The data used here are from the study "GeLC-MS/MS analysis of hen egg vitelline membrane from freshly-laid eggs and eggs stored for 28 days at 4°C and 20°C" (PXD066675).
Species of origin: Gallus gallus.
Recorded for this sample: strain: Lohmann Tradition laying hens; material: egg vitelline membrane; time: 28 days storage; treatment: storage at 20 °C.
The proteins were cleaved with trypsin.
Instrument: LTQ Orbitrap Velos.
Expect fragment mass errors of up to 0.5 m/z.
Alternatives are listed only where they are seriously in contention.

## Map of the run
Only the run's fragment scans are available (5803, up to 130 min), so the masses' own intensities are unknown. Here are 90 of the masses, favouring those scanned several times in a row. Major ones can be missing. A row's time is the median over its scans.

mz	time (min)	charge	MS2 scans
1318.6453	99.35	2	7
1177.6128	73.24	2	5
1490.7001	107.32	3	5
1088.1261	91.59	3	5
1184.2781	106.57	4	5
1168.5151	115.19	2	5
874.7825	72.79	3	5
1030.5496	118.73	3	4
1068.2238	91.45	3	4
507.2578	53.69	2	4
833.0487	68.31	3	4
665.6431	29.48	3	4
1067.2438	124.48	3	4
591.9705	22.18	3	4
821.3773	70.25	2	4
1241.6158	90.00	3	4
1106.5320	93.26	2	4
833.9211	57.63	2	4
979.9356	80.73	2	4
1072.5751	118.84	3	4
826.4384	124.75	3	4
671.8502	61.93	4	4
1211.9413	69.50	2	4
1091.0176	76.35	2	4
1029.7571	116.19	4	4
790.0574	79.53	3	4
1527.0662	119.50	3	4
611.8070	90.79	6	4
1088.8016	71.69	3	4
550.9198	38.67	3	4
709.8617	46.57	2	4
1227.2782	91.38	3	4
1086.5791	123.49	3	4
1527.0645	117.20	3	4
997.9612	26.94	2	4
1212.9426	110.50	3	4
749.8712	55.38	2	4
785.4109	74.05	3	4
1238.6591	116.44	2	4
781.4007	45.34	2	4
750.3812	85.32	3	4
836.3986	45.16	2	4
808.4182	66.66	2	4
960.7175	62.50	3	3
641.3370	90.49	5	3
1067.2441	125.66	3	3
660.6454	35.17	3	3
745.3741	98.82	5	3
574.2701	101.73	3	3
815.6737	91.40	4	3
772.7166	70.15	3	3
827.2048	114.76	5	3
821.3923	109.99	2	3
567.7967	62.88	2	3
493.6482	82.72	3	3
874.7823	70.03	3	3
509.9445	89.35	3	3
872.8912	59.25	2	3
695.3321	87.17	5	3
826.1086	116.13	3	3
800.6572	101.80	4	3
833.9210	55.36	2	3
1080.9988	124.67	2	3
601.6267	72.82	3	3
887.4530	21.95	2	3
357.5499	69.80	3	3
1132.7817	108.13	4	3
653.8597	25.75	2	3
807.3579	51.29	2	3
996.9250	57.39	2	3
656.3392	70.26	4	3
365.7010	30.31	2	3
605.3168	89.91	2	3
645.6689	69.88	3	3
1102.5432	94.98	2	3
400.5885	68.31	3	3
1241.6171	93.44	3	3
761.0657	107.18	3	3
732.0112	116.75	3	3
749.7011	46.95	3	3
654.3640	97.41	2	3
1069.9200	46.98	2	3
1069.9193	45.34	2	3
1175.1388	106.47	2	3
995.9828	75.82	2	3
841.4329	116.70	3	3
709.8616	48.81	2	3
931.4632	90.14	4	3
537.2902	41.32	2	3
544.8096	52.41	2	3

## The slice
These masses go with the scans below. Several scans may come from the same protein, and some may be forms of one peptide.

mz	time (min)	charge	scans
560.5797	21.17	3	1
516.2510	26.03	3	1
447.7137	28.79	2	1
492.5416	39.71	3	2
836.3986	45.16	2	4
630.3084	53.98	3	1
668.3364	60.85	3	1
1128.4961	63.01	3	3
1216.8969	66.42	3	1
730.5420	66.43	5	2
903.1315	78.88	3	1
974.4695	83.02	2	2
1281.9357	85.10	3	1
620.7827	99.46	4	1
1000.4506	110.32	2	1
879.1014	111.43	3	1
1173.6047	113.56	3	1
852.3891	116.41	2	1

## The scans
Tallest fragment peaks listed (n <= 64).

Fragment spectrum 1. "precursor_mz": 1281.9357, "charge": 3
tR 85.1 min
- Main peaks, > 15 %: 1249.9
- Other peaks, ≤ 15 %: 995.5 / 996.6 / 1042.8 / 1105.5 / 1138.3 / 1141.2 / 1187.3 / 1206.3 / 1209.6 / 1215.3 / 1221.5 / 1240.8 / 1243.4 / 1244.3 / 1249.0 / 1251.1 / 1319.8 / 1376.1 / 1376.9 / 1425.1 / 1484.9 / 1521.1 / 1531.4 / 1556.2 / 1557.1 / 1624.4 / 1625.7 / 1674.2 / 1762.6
Fragment ions:
1244.3,y36+++
995.5,y9
1105.5,b22-H3PO4++
996.6,y9 13C
Peptide matches:
#1 ISQAVHAAHAEINEAGREVVGS(+79.97)AEAGVDAASVSEEFR [more likely than not]
#2 IS(+79.97)QAVHAAHAEINEAGREVVGSAEAGVDAASVSEEFR [less likely]
The peaks do not settle the modification site.

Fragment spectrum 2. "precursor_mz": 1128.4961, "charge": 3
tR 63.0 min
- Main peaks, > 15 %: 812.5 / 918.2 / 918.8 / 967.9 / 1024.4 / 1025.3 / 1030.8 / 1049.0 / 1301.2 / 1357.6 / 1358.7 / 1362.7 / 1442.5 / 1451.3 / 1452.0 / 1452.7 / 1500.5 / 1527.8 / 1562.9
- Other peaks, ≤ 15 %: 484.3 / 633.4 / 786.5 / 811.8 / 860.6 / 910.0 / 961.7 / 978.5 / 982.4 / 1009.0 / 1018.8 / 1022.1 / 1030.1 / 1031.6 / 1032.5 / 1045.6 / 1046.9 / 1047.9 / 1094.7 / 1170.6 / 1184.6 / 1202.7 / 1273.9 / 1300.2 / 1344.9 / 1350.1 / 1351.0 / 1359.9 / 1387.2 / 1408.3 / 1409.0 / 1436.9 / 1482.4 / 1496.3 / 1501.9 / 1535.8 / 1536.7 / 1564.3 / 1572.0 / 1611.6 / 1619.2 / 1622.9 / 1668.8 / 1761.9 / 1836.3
Fragment ions:
1357.6,y23++
1024.4,y27+++
918.2,y16++
1030.8,y18++
1500.5,y26++
1761.9,b16
1535.8,y27++
961.7,b17++ or y25-H2O+++
982.4,y17++
1047.9,b19++ or y28+++
484.3,b5
1300.2,y22++
1622.9,y14
811.8,y14++
Peptide matches:
#1 ELAAVSVDC(+57.02)SEYPKPDC(+57.02)TAEDRPLC(+57.02)GSDNK [highly likely]

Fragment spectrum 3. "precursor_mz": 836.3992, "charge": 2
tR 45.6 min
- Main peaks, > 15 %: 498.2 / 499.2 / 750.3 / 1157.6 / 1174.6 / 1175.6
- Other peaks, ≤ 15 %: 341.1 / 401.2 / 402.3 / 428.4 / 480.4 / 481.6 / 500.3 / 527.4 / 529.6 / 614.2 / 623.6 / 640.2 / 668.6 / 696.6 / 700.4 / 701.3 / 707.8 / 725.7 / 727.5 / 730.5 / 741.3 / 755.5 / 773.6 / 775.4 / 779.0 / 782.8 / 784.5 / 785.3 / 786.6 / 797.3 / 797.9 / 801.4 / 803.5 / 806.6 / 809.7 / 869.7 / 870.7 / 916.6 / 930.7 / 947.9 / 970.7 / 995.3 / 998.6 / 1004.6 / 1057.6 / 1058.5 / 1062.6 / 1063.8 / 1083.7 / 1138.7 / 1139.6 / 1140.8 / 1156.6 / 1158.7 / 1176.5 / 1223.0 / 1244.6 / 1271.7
Fragment ions:
498.2,y4
1174.6,b11
1175.6,b11 13C
499.2,y4 13C
1157.6,y11
1156.6,b11-H2O
1139.6,y11-H2O
869.7,y9
1158.7,y11 13C
1271.7,b12
402.3,b3
1004.6,b9
1140.8,y11-H2O 13C
401.2,y3
775.4,a6
803.5,b6
668.6,y6
480.4,y4-H2O
Peptide matches:
#1 LC(+57.02)QLC(+57.02)QGSGGIPPER [almost certain]

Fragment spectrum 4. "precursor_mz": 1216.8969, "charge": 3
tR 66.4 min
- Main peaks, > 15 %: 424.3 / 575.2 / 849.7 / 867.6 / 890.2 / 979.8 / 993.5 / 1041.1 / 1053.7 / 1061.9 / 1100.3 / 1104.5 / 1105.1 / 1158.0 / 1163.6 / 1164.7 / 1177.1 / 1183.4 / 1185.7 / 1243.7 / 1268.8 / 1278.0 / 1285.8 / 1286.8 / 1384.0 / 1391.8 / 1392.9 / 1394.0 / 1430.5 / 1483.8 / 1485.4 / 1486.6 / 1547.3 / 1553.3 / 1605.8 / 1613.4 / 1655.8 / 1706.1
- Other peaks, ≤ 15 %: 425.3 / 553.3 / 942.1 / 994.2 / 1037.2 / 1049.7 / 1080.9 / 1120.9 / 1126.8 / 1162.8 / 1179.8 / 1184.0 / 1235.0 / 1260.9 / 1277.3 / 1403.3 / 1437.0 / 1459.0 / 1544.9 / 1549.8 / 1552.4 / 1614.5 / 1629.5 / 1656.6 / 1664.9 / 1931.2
Fragment ions:
1163.6,y10
1605.8,y27++
1706.1,y29++
1164.7,y10 13C
1285.8,y21++
1391.8,y12 or y23++
867.6,b8
424.3,y3
1613.4,b28++
1177.1,b20-H2O++
1100.3,y18++
1243.7,b21++
553.3,b5
1664.9,y14
1049.7,b18++
Peptide matches:
#1 HTTVNENAPDQKDEYELLC(+57.02)LDGSRQPVDNYK [highly likely]

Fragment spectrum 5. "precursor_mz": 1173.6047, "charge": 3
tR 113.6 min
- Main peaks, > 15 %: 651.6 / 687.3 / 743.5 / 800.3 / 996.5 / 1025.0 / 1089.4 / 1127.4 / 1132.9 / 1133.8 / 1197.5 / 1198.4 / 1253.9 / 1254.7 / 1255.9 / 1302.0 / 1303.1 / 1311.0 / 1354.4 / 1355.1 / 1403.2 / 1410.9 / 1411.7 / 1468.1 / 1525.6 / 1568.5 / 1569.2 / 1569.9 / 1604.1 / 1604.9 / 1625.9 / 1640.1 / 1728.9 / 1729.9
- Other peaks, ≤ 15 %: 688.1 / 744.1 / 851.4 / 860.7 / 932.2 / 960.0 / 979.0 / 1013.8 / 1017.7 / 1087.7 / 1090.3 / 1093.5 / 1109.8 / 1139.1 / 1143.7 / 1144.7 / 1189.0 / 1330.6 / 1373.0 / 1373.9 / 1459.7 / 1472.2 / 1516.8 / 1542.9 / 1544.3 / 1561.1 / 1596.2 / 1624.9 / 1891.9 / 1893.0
Fragment ions:
651.6,y11++
687.3,y12++
1132.9,y20++
1253.9,y22++
1197.5,y21++
1568.5,y28++
1025.0,y18++
1410.9,y25++
743.5,y13++
1089.4,y19++
1604.1,y29++
996.5,b11-NH3 or y17++
1373.0,y12
1330.6,b26++
932.2,y16++
1017.7,b20++
1093.5,y30+++
1373.9,y12 13C
1109.8,b22++
860.7,y7
Peptide matches:
#1 AAVAASDLNSLLESEGQYTLLAPTNEAFEKIPR [highly likely]

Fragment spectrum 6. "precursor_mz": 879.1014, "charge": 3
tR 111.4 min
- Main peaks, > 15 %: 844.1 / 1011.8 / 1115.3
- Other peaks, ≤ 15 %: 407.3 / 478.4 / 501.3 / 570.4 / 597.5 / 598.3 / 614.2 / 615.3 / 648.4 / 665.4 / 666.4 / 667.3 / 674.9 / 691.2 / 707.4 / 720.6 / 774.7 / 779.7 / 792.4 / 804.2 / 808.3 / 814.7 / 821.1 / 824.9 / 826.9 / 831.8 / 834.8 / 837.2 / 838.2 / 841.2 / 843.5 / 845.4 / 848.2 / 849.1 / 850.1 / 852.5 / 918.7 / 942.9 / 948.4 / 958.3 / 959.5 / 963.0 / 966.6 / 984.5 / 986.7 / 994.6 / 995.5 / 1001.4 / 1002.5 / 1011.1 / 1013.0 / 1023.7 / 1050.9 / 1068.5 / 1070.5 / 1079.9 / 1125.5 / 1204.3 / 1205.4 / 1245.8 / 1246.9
Fragment ions:
1011.8,y20++
1115.3,b23++
843.5,a9
1079.9,b22++
984.5,b10
407.3,y3
995.5,y9
478.4,y4
648.4,y6
614.2,b6
918.7,y18++
Peptide matches:
#1 AIAN(+0.98)NEADAISLDGGQVFEAGLAPYK [about even]
#2 AIANN(+0.98)EADAISLDGGQVFEAGLAPYK [less likely]
#3 AIANNEADAISLDGGQ(+0.98)VFEAGLAPYK [less likely]
The peaks do not settle the modification site.

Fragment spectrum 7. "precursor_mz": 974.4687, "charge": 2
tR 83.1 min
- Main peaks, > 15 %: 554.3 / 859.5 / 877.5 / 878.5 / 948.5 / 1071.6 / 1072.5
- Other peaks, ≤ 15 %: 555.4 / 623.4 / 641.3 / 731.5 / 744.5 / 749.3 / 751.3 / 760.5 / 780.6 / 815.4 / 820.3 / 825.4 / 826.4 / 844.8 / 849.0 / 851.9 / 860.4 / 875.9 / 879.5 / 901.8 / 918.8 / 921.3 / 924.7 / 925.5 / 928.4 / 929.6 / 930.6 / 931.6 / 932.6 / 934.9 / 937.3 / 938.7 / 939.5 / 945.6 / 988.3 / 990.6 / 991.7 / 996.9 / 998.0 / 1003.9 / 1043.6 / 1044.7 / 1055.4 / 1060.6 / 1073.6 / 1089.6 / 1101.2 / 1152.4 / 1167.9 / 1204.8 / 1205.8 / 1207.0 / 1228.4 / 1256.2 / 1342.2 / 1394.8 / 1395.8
Fragment ions:
877.5,y7
1071.6,b9
878.5,y7 13C
1072.5,b9 13C
859.5,b7
554.3,y4
860.4,b7 13C
990.6,y8
1204.8,y10
744.5,b6
555.4,y4 13C
780.6,y6
1394.8,b12
1395.8,b12 13C
1205.8,y10 13C
991.7,y8 13C
1089.6,y9
Peptide matches:
#1 VFAEC(+57.02)HDVIPPEPFYK [almost certain]

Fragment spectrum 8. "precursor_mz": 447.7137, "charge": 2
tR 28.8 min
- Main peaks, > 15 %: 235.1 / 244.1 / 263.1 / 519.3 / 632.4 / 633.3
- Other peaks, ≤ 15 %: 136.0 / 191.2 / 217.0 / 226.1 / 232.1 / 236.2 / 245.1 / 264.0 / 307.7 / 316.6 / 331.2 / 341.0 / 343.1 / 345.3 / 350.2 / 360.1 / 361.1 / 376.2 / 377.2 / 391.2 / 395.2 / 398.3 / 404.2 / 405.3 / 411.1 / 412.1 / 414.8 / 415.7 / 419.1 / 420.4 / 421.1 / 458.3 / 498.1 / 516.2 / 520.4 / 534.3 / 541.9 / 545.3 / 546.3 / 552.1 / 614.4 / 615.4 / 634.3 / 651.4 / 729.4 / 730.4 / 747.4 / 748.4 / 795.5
Fragment ions:
632.4,y6
263.1,b2
235.1,a2
633.3,y6 13C
244.1,y2
343.1,y3
614.4,y6-H2O
747.4,y7
729.4,y7-H2O
545.3,y5
651.4,b6
458.3,y4
534.3,b5-H2O
350.2,b3
552.1,b5
546.3,y5 13C
Peptide matches:
#1 FDSSDVPK [almost certain]

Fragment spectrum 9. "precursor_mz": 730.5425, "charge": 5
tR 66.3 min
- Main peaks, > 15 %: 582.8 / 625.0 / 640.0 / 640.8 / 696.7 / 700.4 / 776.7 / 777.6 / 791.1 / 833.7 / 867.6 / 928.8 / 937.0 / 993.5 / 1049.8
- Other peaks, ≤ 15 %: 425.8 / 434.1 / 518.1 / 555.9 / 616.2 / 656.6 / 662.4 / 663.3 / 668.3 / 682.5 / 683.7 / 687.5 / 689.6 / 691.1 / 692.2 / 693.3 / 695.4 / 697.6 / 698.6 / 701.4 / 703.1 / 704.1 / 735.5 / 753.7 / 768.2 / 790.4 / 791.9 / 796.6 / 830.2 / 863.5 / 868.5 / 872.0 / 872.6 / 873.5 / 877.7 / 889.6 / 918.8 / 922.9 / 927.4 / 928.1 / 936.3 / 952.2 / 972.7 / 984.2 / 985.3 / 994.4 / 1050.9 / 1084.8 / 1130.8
Fragment ions:
776.7,y13++
696.7,y12++
640.0,y11++
700.4,b18+++
1049.8,b18++
867.6,b8
889.6,y15++
790.4,b14++
434.1,b8++
662.4,b17+++
872.0,b15++
936.3,b16++ or a9
735.5,y6
796.6,b7
863.5,y7
682.5,b6
868.5,b8 13C
Peptide matches:
#1 HTTVNENAPDQKDEYELLC(+57.02)LDGSRQPVDNYK [highly likely]

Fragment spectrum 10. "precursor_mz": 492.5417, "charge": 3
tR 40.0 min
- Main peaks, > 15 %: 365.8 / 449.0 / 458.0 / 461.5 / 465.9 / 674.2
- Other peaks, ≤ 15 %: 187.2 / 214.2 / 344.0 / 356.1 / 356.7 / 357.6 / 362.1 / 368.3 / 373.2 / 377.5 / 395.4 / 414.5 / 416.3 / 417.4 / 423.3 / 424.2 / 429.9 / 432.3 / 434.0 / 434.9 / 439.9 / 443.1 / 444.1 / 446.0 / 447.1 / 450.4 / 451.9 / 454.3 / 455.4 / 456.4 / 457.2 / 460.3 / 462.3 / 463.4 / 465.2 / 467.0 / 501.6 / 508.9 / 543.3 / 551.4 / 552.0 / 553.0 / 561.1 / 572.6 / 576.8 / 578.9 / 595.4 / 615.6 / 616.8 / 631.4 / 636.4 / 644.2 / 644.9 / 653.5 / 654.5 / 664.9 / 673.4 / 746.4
Fragment ions: none
Peptide matches: unknown

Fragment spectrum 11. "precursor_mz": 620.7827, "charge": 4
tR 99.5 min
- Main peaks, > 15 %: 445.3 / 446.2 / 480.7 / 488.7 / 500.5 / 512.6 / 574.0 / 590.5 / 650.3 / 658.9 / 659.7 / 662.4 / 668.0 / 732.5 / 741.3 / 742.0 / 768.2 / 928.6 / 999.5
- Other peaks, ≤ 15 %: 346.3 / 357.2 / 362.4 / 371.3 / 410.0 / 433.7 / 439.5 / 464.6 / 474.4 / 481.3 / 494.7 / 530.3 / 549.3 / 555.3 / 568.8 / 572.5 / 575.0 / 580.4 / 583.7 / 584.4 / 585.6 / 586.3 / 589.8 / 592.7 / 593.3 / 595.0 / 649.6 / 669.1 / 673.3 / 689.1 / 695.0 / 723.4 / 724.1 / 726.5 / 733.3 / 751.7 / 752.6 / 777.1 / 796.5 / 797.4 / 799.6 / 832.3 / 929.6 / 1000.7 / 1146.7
Fragment ions:
574.0,b10++
668.0,y11++ or b12++
480.7,y8++
445.3,y7++
999.5,b9
732.5,y12-H2O++ or y18+++
658.9,b12-H2O++ or y11-H2O++
928.6,b8
741.3,y12++
662.4,y5
500.5,b9++
410.0,y6++
832.3,b15++ or y14-H2O++
796.5,b14++
929.6,b8 13C
777.1,y13++
555.3,b5
Peptide matches:
#1 C(+39.99)AALRDEEAFTSWAARPC(+57.02)TER [more likely than not]

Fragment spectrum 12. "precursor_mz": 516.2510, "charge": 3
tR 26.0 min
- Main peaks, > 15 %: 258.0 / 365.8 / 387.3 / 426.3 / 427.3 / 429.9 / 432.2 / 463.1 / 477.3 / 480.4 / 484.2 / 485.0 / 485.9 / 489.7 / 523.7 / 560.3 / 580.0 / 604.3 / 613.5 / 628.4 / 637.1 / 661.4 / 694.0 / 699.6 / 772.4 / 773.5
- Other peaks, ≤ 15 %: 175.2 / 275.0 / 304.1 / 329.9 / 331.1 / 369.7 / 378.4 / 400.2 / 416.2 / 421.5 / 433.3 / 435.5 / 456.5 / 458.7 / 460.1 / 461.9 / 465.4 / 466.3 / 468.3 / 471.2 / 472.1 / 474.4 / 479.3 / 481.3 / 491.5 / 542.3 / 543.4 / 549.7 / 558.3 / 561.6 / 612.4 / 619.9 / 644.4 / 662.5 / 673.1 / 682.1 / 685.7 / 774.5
Fragment ions:
637.1,y10++
560.3,y4
661.4,y5
580.0,y9++
773.5,b6
387.3,b6++ or y9+++
432.2,y3
694.0,y11++
484.2,b4-H2O
304.1,y2
329.9,b5++
275.0,b2
662.5,y5 13C
175.2,y1
542.3,y4-H2O
558.3,b9++
Peptide matches:
#1 C(+57.02)NNLRDLTQQER [almost certain]

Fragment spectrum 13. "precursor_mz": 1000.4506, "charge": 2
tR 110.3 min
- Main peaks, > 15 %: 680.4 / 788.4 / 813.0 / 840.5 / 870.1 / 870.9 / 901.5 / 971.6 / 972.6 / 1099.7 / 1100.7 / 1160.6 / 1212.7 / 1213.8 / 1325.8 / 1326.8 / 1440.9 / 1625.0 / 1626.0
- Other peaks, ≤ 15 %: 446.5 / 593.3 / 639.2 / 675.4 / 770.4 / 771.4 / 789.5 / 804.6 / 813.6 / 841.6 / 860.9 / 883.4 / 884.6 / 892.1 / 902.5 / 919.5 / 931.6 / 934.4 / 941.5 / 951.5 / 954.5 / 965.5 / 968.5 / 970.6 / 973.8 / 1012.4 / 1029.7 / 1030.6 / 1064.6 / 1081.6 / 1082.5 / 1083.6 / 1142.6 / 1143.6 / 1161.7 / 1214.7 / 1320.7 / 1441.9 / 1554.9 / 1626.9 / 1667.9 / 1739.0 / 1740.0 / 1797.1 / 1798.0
Fragment ions:
1212.7,y10
971.6,y8
1099.7,y9
1625.0,y14
840.5,y7
1213.8,y10 13C
1626.0,y14 13C
1325.8,y11
1100.7,y9 13C
901.5,b8
788.4,b7
680.4,y6
1160.6,b10
972.6,y8 13C
870.1,y15++
813.0,y14++
1326.8,y11 13C
1440.9,y12
770.4,b7-H2O
1082.5,y9-NH3
1739.0,y15
675.4,b6
884.6,b8-NH3
1740.0,y15 13C
883.4,b8-H2O
841.6,y7 13C
1029.7,b9
1143.6,b10-NH3
1161.7,b10 13C
1030.6,b9 13C
446.5,y4
902.5,b8 13C
1081.6,y9-H2O
860.9,y15-H2O++
1083.6,y9-NH3 13C
1320.7,b11
954.5,y8-NH3
1441.9,y12 13C
789.5,b7 13C
593.3,y5
1554.9,b13
1667.9,b14
1142.6,b10-H2O
Peptide matches:
#1 TC(+57.02)NPSDILQMC(+57.02)SFLEGK [almost certain]

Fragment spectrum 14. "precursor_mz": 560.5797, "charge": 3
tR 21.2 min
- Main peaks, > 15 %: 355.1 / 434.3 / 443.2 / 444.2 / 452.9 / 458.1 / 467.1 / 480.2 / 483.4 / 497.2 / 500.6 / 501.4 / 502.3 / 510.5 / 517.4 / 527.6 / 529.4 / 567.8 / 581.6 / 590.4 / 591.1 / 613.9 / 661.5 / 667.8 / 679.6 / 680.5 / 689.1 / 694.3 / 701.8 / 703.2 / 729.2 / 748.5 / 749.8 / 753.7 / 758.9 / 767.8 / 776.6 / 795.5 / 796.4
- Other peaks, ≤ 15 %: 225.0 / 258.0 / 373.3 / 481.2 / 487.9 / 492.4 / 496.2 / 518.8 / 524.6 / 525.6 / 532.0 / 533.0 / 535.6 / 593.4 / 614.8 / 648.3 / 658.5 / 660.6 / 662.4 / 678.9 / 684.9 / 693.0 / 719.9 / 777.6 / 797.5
Fragment ions:
767.8,b13++
795.5,b6
501.4,y5
748.5,y7
667.8,b11++
703.2,b12++
467.1,b7++
443.2,y8++
590.4,b9++
510.5,b8++
661.5,y6
796.4,b6 13C
680.5,b5
483.4,y5-H2O
502.3,y5 13C
593.4,b4
Peptide matches:
#1 RYC(+57.02)LSDHSC(+57.02)PGAEK [almost certain]

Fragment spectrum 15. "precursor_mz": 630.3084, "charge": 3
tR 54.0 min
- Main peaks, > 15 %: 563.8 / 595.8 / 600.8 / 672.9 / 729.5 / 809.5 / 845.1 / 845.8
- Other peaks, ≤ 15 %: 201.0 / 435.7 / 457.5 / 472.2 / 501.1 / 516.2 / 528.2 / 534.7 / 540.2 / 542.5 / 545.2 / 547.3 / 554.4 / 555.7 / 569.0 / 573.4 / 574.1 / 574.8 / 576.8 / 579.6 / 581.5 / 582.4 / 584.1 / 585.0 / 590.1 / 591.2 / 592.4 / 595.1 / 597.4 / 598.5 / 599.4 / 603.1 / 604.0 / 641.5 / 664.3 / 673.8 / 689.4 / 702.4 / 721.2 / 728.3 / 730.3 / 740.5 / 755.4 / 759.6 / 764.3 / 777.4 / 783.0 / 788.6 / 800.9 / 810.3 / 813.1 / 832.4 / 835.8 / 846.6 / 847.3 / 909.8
Fragment ions:
595.8,b11++
845.1,y15++
600.8,y16-H2O+++
729.5,y13++
672.9,y12++
563.8,y15+++
809.5,y14++
201.0,b2
597.4,y5
755.4,y7
545.2,b5
Peptide matches:
#1 AEAC(+57.02)IVVM(+15.99)EDGTTHVLK [almost certain]

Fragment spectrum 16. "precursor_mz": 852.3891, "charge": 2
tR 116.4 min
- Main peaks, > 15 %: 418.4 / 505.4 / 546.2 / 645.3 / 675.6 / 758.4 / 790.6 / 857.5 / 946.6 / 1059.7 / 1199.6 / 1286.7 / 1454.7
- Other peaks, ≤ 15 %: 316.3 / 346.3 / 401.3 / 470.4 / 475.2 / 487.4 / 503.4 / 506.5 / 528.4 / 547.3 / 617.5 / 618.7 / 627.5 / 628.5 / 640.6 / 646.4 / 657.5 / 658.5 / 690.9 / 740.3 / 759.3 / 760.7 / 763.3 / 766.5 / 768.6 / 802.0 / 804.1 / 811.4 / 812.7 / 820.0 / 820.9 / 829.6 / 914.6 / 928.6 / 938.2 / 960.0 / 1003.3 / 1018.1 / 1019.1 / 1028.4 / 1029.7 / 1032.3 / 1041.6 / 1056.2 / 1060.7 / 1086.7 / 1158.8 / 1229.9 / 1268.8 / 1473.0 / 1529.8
Fragment ions:
645.3,b6
675.6,y6
758.4,b7
1059.7,y10
546.2,b5
505.4,y4
946.6,y9
1199.6,b12
1454.7,b14-H2O
1286.7,b13
418.4,y3
857.5,b8
790.6,y7
829.6,y8-H2O or a8
475.2,b4
1041.6,y10-H2O
914.6,b9
928.6,y9-H2O
1086.7,b11
1529.8,b15
657.5,y6-H2O
759.3,b7 13C
1158.8,y11
1229.9,y12
617.5,a6
506.5,y4 13C
547.3,b5 13C
401.3,y3-NH3
1060.7,y10 13C
646.4,b6 13C
Peptide matches:
#1 C(+39.99)SDEAVLVGDGLSWGR [more likely than not]

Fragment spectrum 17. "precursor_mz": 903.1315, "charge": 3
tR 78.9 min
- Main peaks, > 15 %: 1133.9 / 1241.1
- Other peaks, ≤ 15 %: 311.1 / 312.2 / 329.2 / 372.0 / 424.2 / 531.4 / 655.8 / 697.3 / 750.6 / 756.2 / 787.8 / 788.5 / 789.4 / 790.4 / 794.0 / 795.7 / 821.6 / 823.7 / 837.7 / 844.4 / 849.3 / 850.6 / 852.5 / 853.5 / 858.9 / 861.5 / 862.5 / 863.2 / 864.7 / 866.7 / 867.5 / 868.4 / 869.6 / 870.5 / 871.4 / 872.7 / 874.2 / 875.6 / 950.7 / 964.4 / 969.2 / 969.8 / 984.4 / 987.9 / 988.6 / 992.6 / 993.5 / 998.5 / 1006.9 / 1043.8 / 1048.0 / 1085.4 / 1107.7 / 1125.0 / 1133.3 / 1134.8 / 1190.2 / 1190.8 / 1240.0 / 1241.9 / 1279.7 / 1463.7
Fragment ions:
1133.9,y21++
1241.1,y23++
870.5,y24+++ or y16++
756.2,y21+++
1190.2,y22++
992.6,y18++
789.4,y15++
424.2,b4-H2O
311.1,b3-H2O
853.5,b8
329.2,b3
655.8,y12++
Peptide matches:
#1 VQTLPGQENYPAVHAN(+0.98)GIQSQVLSR [about even]
#2 VQTLPGQENYPAVHANGIQ(+0.98)SQVLSR [less likely]
#3 VQTLPGQENYPAVHANGIQSQ(+0.98)VLSR [less likely]
The peaks do not settle the modification site.

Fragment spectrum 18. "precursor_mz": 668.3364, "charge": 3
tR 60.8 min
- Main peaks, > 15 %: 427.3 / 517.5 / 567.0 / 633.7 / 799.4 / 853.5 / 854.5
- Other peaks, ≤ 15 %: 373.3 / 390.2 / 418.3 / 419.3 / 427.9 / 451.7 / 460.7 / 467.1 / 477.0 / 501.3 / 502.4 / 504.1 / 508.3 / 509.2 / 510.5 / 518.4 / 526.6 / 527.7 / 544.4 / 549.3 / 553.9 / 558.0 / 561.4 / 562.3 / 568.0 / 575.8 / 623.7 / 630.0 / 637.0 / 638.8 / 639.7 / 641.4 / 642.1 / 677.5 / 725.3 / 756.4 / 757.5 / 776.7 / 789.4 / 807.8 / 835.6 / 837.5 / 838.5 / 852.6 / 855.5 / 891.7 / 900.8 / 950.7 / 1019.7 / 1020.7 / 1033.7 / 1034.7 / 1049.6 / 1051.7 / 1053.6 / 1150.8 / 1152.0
Fragment ions:
853.5,y8
517.5,b9-H2O++
854.5,y8 13C
567.0,b10-H2O++
427.3,y8++
633.7,y12++
526.6,b9++
1033.7,b9-H2O
837.5,b7
1150.8,b10
1034.7,b9-H2O 13C
950.7,b8
756.4,y7
1152.0,b10 13C
838.5,b7 13C
477.0,y9++
1051.7,b9
1053.6,y10
390.2,y3
641.4,y6
Peptide matches:
#1 TREYTSVITVPN(+0.98)GGHWGK [highly likely]

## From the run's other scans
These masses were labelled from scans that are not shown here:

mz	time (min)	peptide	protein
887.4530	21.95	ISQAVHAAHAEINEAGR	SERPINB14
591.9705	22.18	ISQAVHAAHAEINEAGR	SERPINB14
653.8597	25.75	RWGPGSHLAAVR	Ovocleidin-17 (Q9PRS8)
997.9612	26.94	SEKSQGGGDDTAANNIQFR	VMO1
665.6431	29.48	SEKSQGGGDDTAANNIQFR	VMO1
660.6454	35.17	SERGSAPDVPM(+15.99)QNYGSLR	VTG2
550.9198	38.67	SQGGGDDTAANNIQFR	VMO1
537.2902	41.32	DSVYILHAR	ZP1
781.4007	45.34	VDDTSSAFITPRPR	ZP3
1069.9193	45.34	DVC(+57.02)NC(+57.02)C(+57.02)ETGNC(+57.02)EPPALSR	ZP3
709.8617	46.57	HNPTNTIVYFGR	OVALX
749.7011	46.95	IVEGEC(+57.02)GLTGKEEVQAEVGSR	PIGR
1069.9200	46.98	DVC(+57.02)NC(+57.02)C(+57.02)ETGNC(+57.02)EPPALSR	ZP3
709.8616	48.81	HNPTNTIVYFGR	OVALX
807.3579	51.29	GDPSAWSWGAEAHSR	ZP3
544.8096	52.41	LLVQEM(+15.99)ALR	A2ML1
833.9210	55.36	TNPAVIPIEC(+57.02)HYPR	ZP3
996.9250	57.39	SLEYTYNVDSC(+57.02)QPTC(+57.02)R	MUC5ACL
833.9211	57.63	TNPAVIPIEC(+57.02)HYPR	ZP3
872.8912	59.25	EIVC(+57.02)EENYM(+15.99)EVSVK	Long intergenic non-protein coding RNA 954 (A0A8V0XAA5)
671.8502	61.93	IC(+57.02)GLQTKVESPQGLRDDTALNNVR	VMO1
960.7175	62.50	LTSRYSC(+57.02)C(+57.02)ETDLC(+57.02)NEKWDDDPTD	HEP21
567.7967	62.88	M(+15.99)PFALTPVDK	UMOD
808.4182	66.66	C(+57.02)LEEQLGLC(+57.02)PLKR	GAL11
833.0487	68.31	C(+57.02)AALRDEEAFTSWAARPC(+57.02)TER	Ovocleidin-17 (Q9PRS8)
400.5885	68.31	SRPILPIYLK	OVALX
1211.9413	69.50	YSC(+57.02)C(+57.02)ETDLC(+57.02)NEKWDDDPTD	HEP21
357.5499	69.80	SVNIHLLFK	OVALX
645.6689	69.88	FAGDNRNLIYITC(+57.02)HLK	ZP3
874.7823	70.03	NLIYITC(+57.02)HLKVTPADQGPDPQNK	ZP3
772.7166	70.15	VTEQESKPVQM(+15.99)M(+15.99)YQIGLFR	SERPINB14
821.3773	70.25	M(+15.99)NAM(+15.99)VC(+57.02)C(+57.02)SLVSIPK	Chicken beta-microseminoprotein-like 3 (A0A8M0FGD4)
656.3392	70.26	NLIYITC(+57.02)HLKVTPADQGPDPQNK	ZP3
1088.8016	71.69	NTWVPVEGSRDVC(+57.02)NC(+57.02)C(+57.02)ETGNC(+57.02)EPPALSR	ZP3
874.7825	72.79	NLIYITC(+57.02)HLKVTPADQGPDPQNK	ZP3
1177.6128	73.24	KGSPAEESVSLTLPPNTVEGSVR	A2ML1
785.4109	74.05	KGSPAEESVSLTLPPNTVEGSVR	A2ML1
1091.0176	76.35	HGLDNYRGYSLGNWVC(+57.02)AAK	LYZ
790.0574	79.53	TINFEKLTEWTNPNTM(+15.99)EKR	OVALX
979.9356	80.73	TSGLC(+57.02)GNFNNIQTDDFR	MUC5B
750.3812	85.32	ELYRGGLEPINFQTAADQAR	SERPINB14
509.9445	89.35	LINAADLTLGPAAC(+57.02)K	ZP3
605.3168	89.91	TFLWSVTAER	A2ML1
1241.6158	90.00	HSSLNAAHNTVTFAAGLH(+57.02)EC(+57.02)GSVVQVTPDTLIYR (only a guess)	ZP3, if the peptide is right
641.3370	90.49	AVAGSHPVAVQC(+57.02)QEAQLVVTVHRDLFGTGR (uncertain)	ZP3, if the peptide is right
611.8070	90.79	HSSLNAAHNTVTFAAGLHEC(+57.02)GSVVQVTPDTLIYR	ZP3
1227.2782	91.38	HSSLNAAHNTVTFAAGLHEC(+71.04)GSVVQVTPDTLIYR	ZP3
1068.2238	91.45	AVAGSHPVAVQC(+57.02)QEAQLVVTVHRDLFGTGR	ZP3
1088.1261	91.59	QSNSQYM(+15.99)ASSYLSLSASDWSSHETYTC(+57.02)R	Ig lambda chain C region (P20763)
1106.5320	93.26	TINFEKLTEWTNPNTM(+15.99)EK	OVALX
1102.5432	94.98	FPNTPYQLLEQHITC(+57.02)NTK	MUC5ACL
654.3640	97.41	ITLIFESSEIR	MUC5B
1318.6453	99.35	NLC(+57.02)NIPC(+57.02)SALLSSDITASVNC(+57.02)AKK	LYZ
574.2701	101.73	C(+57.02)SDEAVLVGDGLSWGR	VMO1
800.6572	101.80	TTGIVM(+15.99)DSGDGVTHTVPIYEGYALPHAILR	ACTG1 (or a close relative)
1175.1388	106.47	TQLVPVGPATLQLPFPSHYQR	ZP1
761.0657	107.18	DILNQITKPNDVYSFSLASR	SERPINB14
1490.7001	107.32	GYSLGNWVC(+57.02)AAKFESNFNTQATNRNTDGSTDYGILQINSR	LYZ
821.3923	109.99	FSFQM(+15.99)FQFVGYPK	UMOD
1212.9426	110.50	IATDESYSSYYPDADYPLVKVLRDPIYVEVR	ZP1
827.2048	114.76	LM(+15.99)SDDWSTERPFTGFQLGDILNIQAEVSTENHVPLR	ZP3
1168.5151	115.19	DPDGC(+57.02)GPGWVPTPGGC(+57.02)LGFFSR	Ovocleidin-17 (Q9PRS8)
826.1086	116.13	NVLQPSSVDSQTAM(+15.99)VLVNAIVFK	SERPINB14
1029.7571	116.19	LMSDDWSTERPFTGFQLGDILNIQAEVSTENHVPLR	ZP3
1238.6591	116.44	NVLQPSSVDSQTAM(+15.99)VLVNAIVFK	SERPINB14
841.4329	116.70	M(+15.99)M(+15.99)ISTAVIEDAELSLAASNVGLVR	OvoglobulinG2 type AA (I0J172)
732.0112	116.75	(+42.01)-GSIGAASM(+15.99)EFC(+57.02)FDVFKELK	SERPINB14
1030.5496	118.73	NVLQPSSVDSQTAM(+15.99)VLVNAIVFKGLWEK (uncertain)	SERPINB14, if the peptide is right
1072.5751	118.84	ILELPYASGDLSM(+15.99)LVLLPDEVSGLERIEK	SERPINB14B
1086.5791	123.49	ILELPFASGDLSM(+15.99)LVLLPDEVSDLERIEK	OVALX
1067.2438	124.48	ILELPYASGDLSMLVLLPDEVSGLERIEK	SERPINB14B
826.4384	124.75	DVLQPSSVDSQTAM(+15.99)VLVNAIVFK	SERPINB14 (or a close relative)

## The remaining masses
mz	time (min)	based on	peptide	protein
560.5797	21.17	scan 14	RYC(+57.02)LSDHSC(+57.02)PGAEK	WFDC2
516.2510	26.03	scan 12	C(+57.02)NNLRDLTQQER	Ovotransferrin (P02789)
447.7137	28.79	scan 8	FDSSDVPK	Retinoic acid receptor responder protein 2 (A0A0K0PUH6)
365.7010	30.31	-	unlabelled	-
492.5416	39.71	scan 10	unlabelled	-
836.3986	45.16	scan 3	LC(+57.02)QLC(+57.02)QGSGGIPPER	a variant or close relative of Ovotransferrin (P02789)
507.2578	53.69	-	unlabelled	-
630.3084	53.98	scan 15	AEAC(+57.02)IVVM(+15.99)EDGTTHVLK	Mucin-5AC (A0A8V1A049)
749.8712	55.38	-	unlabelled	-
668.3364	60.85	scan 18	TREYTSVITVPN(+0.98)GGHWGK	VMO1
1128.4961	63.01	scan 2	ELAAVSVDC(+57.02)SEYPKPDC(+57.02)TAEDRPLC(+57.02)GSDNK	Ovomucoid (P01005)
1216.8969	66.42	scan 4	HTTVNENAPDQKDEYELLC(+57.02)LDGSRQPVDNYK	Ovotransferrin (P02789)
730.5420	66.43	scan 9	HTTVNENAPDQKDEYELLC(+57.02)LDGSRQPVDNYK	Ovotransferrin (P02789)
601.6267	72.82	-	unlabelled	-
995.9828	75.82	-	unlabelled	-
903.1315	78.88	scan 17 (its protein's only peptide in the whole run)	VQTLPGQENYPAVHAN(+0.98)GIQSQVLSR (site uncertain)	COCH (rests on one peptide)
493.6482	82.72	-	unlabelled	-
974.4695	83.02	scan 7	VFAEC(+57.02)HDVIPPEPFYK	Mucin-5AC (A0A8V1A049)
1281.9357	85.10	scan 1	ISQAVHAAHAEINEAGREVVGS(+79.97)AEAGVDAASVSEEFR (uncertain)	SERPINB14, if the peptide is right
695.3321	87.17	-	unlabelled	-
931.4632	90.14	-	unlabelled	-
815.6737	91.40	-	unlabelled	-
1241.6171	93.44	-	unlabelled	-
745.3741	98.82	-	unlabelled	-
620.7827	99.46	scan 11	C(+39.99)AALRDEEAFTSWAARPC(+57.02)TER (uncertain)	Ovocleidin-17 (Q9PRS8), if the peptide is right
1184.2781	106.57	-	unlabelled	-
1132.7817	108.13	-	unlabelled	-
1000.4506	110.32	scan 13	TC(+57.02)NPSDILQMC(+57.02)SFLEGK	Ovotransferrin (P02789)
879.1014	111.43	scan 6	AIAN(+0.98)NEADAISLDGGQVFEAGLAPYK (only a guess)	a variant or close relative of Ovotransferrin (P02789), if the peptide is right
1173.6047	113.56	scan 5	AAVAASDLNSLLESEGQYTLLAPTNEAFEKIPR	Transforming growth factor-beta-induced protein ig-h3 (O42390)
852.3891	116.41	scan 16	C(+39.99)SDEAVLVGDGLSWGR (uncertain)	VMO1, if the peptide is right
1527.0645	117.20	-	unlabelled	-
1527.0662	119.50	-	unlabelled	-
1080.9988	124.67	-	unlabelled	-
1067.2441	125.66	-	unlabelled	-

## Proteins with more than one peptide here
- Scans 3, 4, 9, 12 and 13: 4 peptides of Ovotransferrin (P02789) or of its close relatives. Scan 6 may belong here too.
- Scans 7 and 15: 2 peptides of Mucin-5AC (A0A8V1A049). These scans cover residues 415-430 and 705-721 of its 885 residues.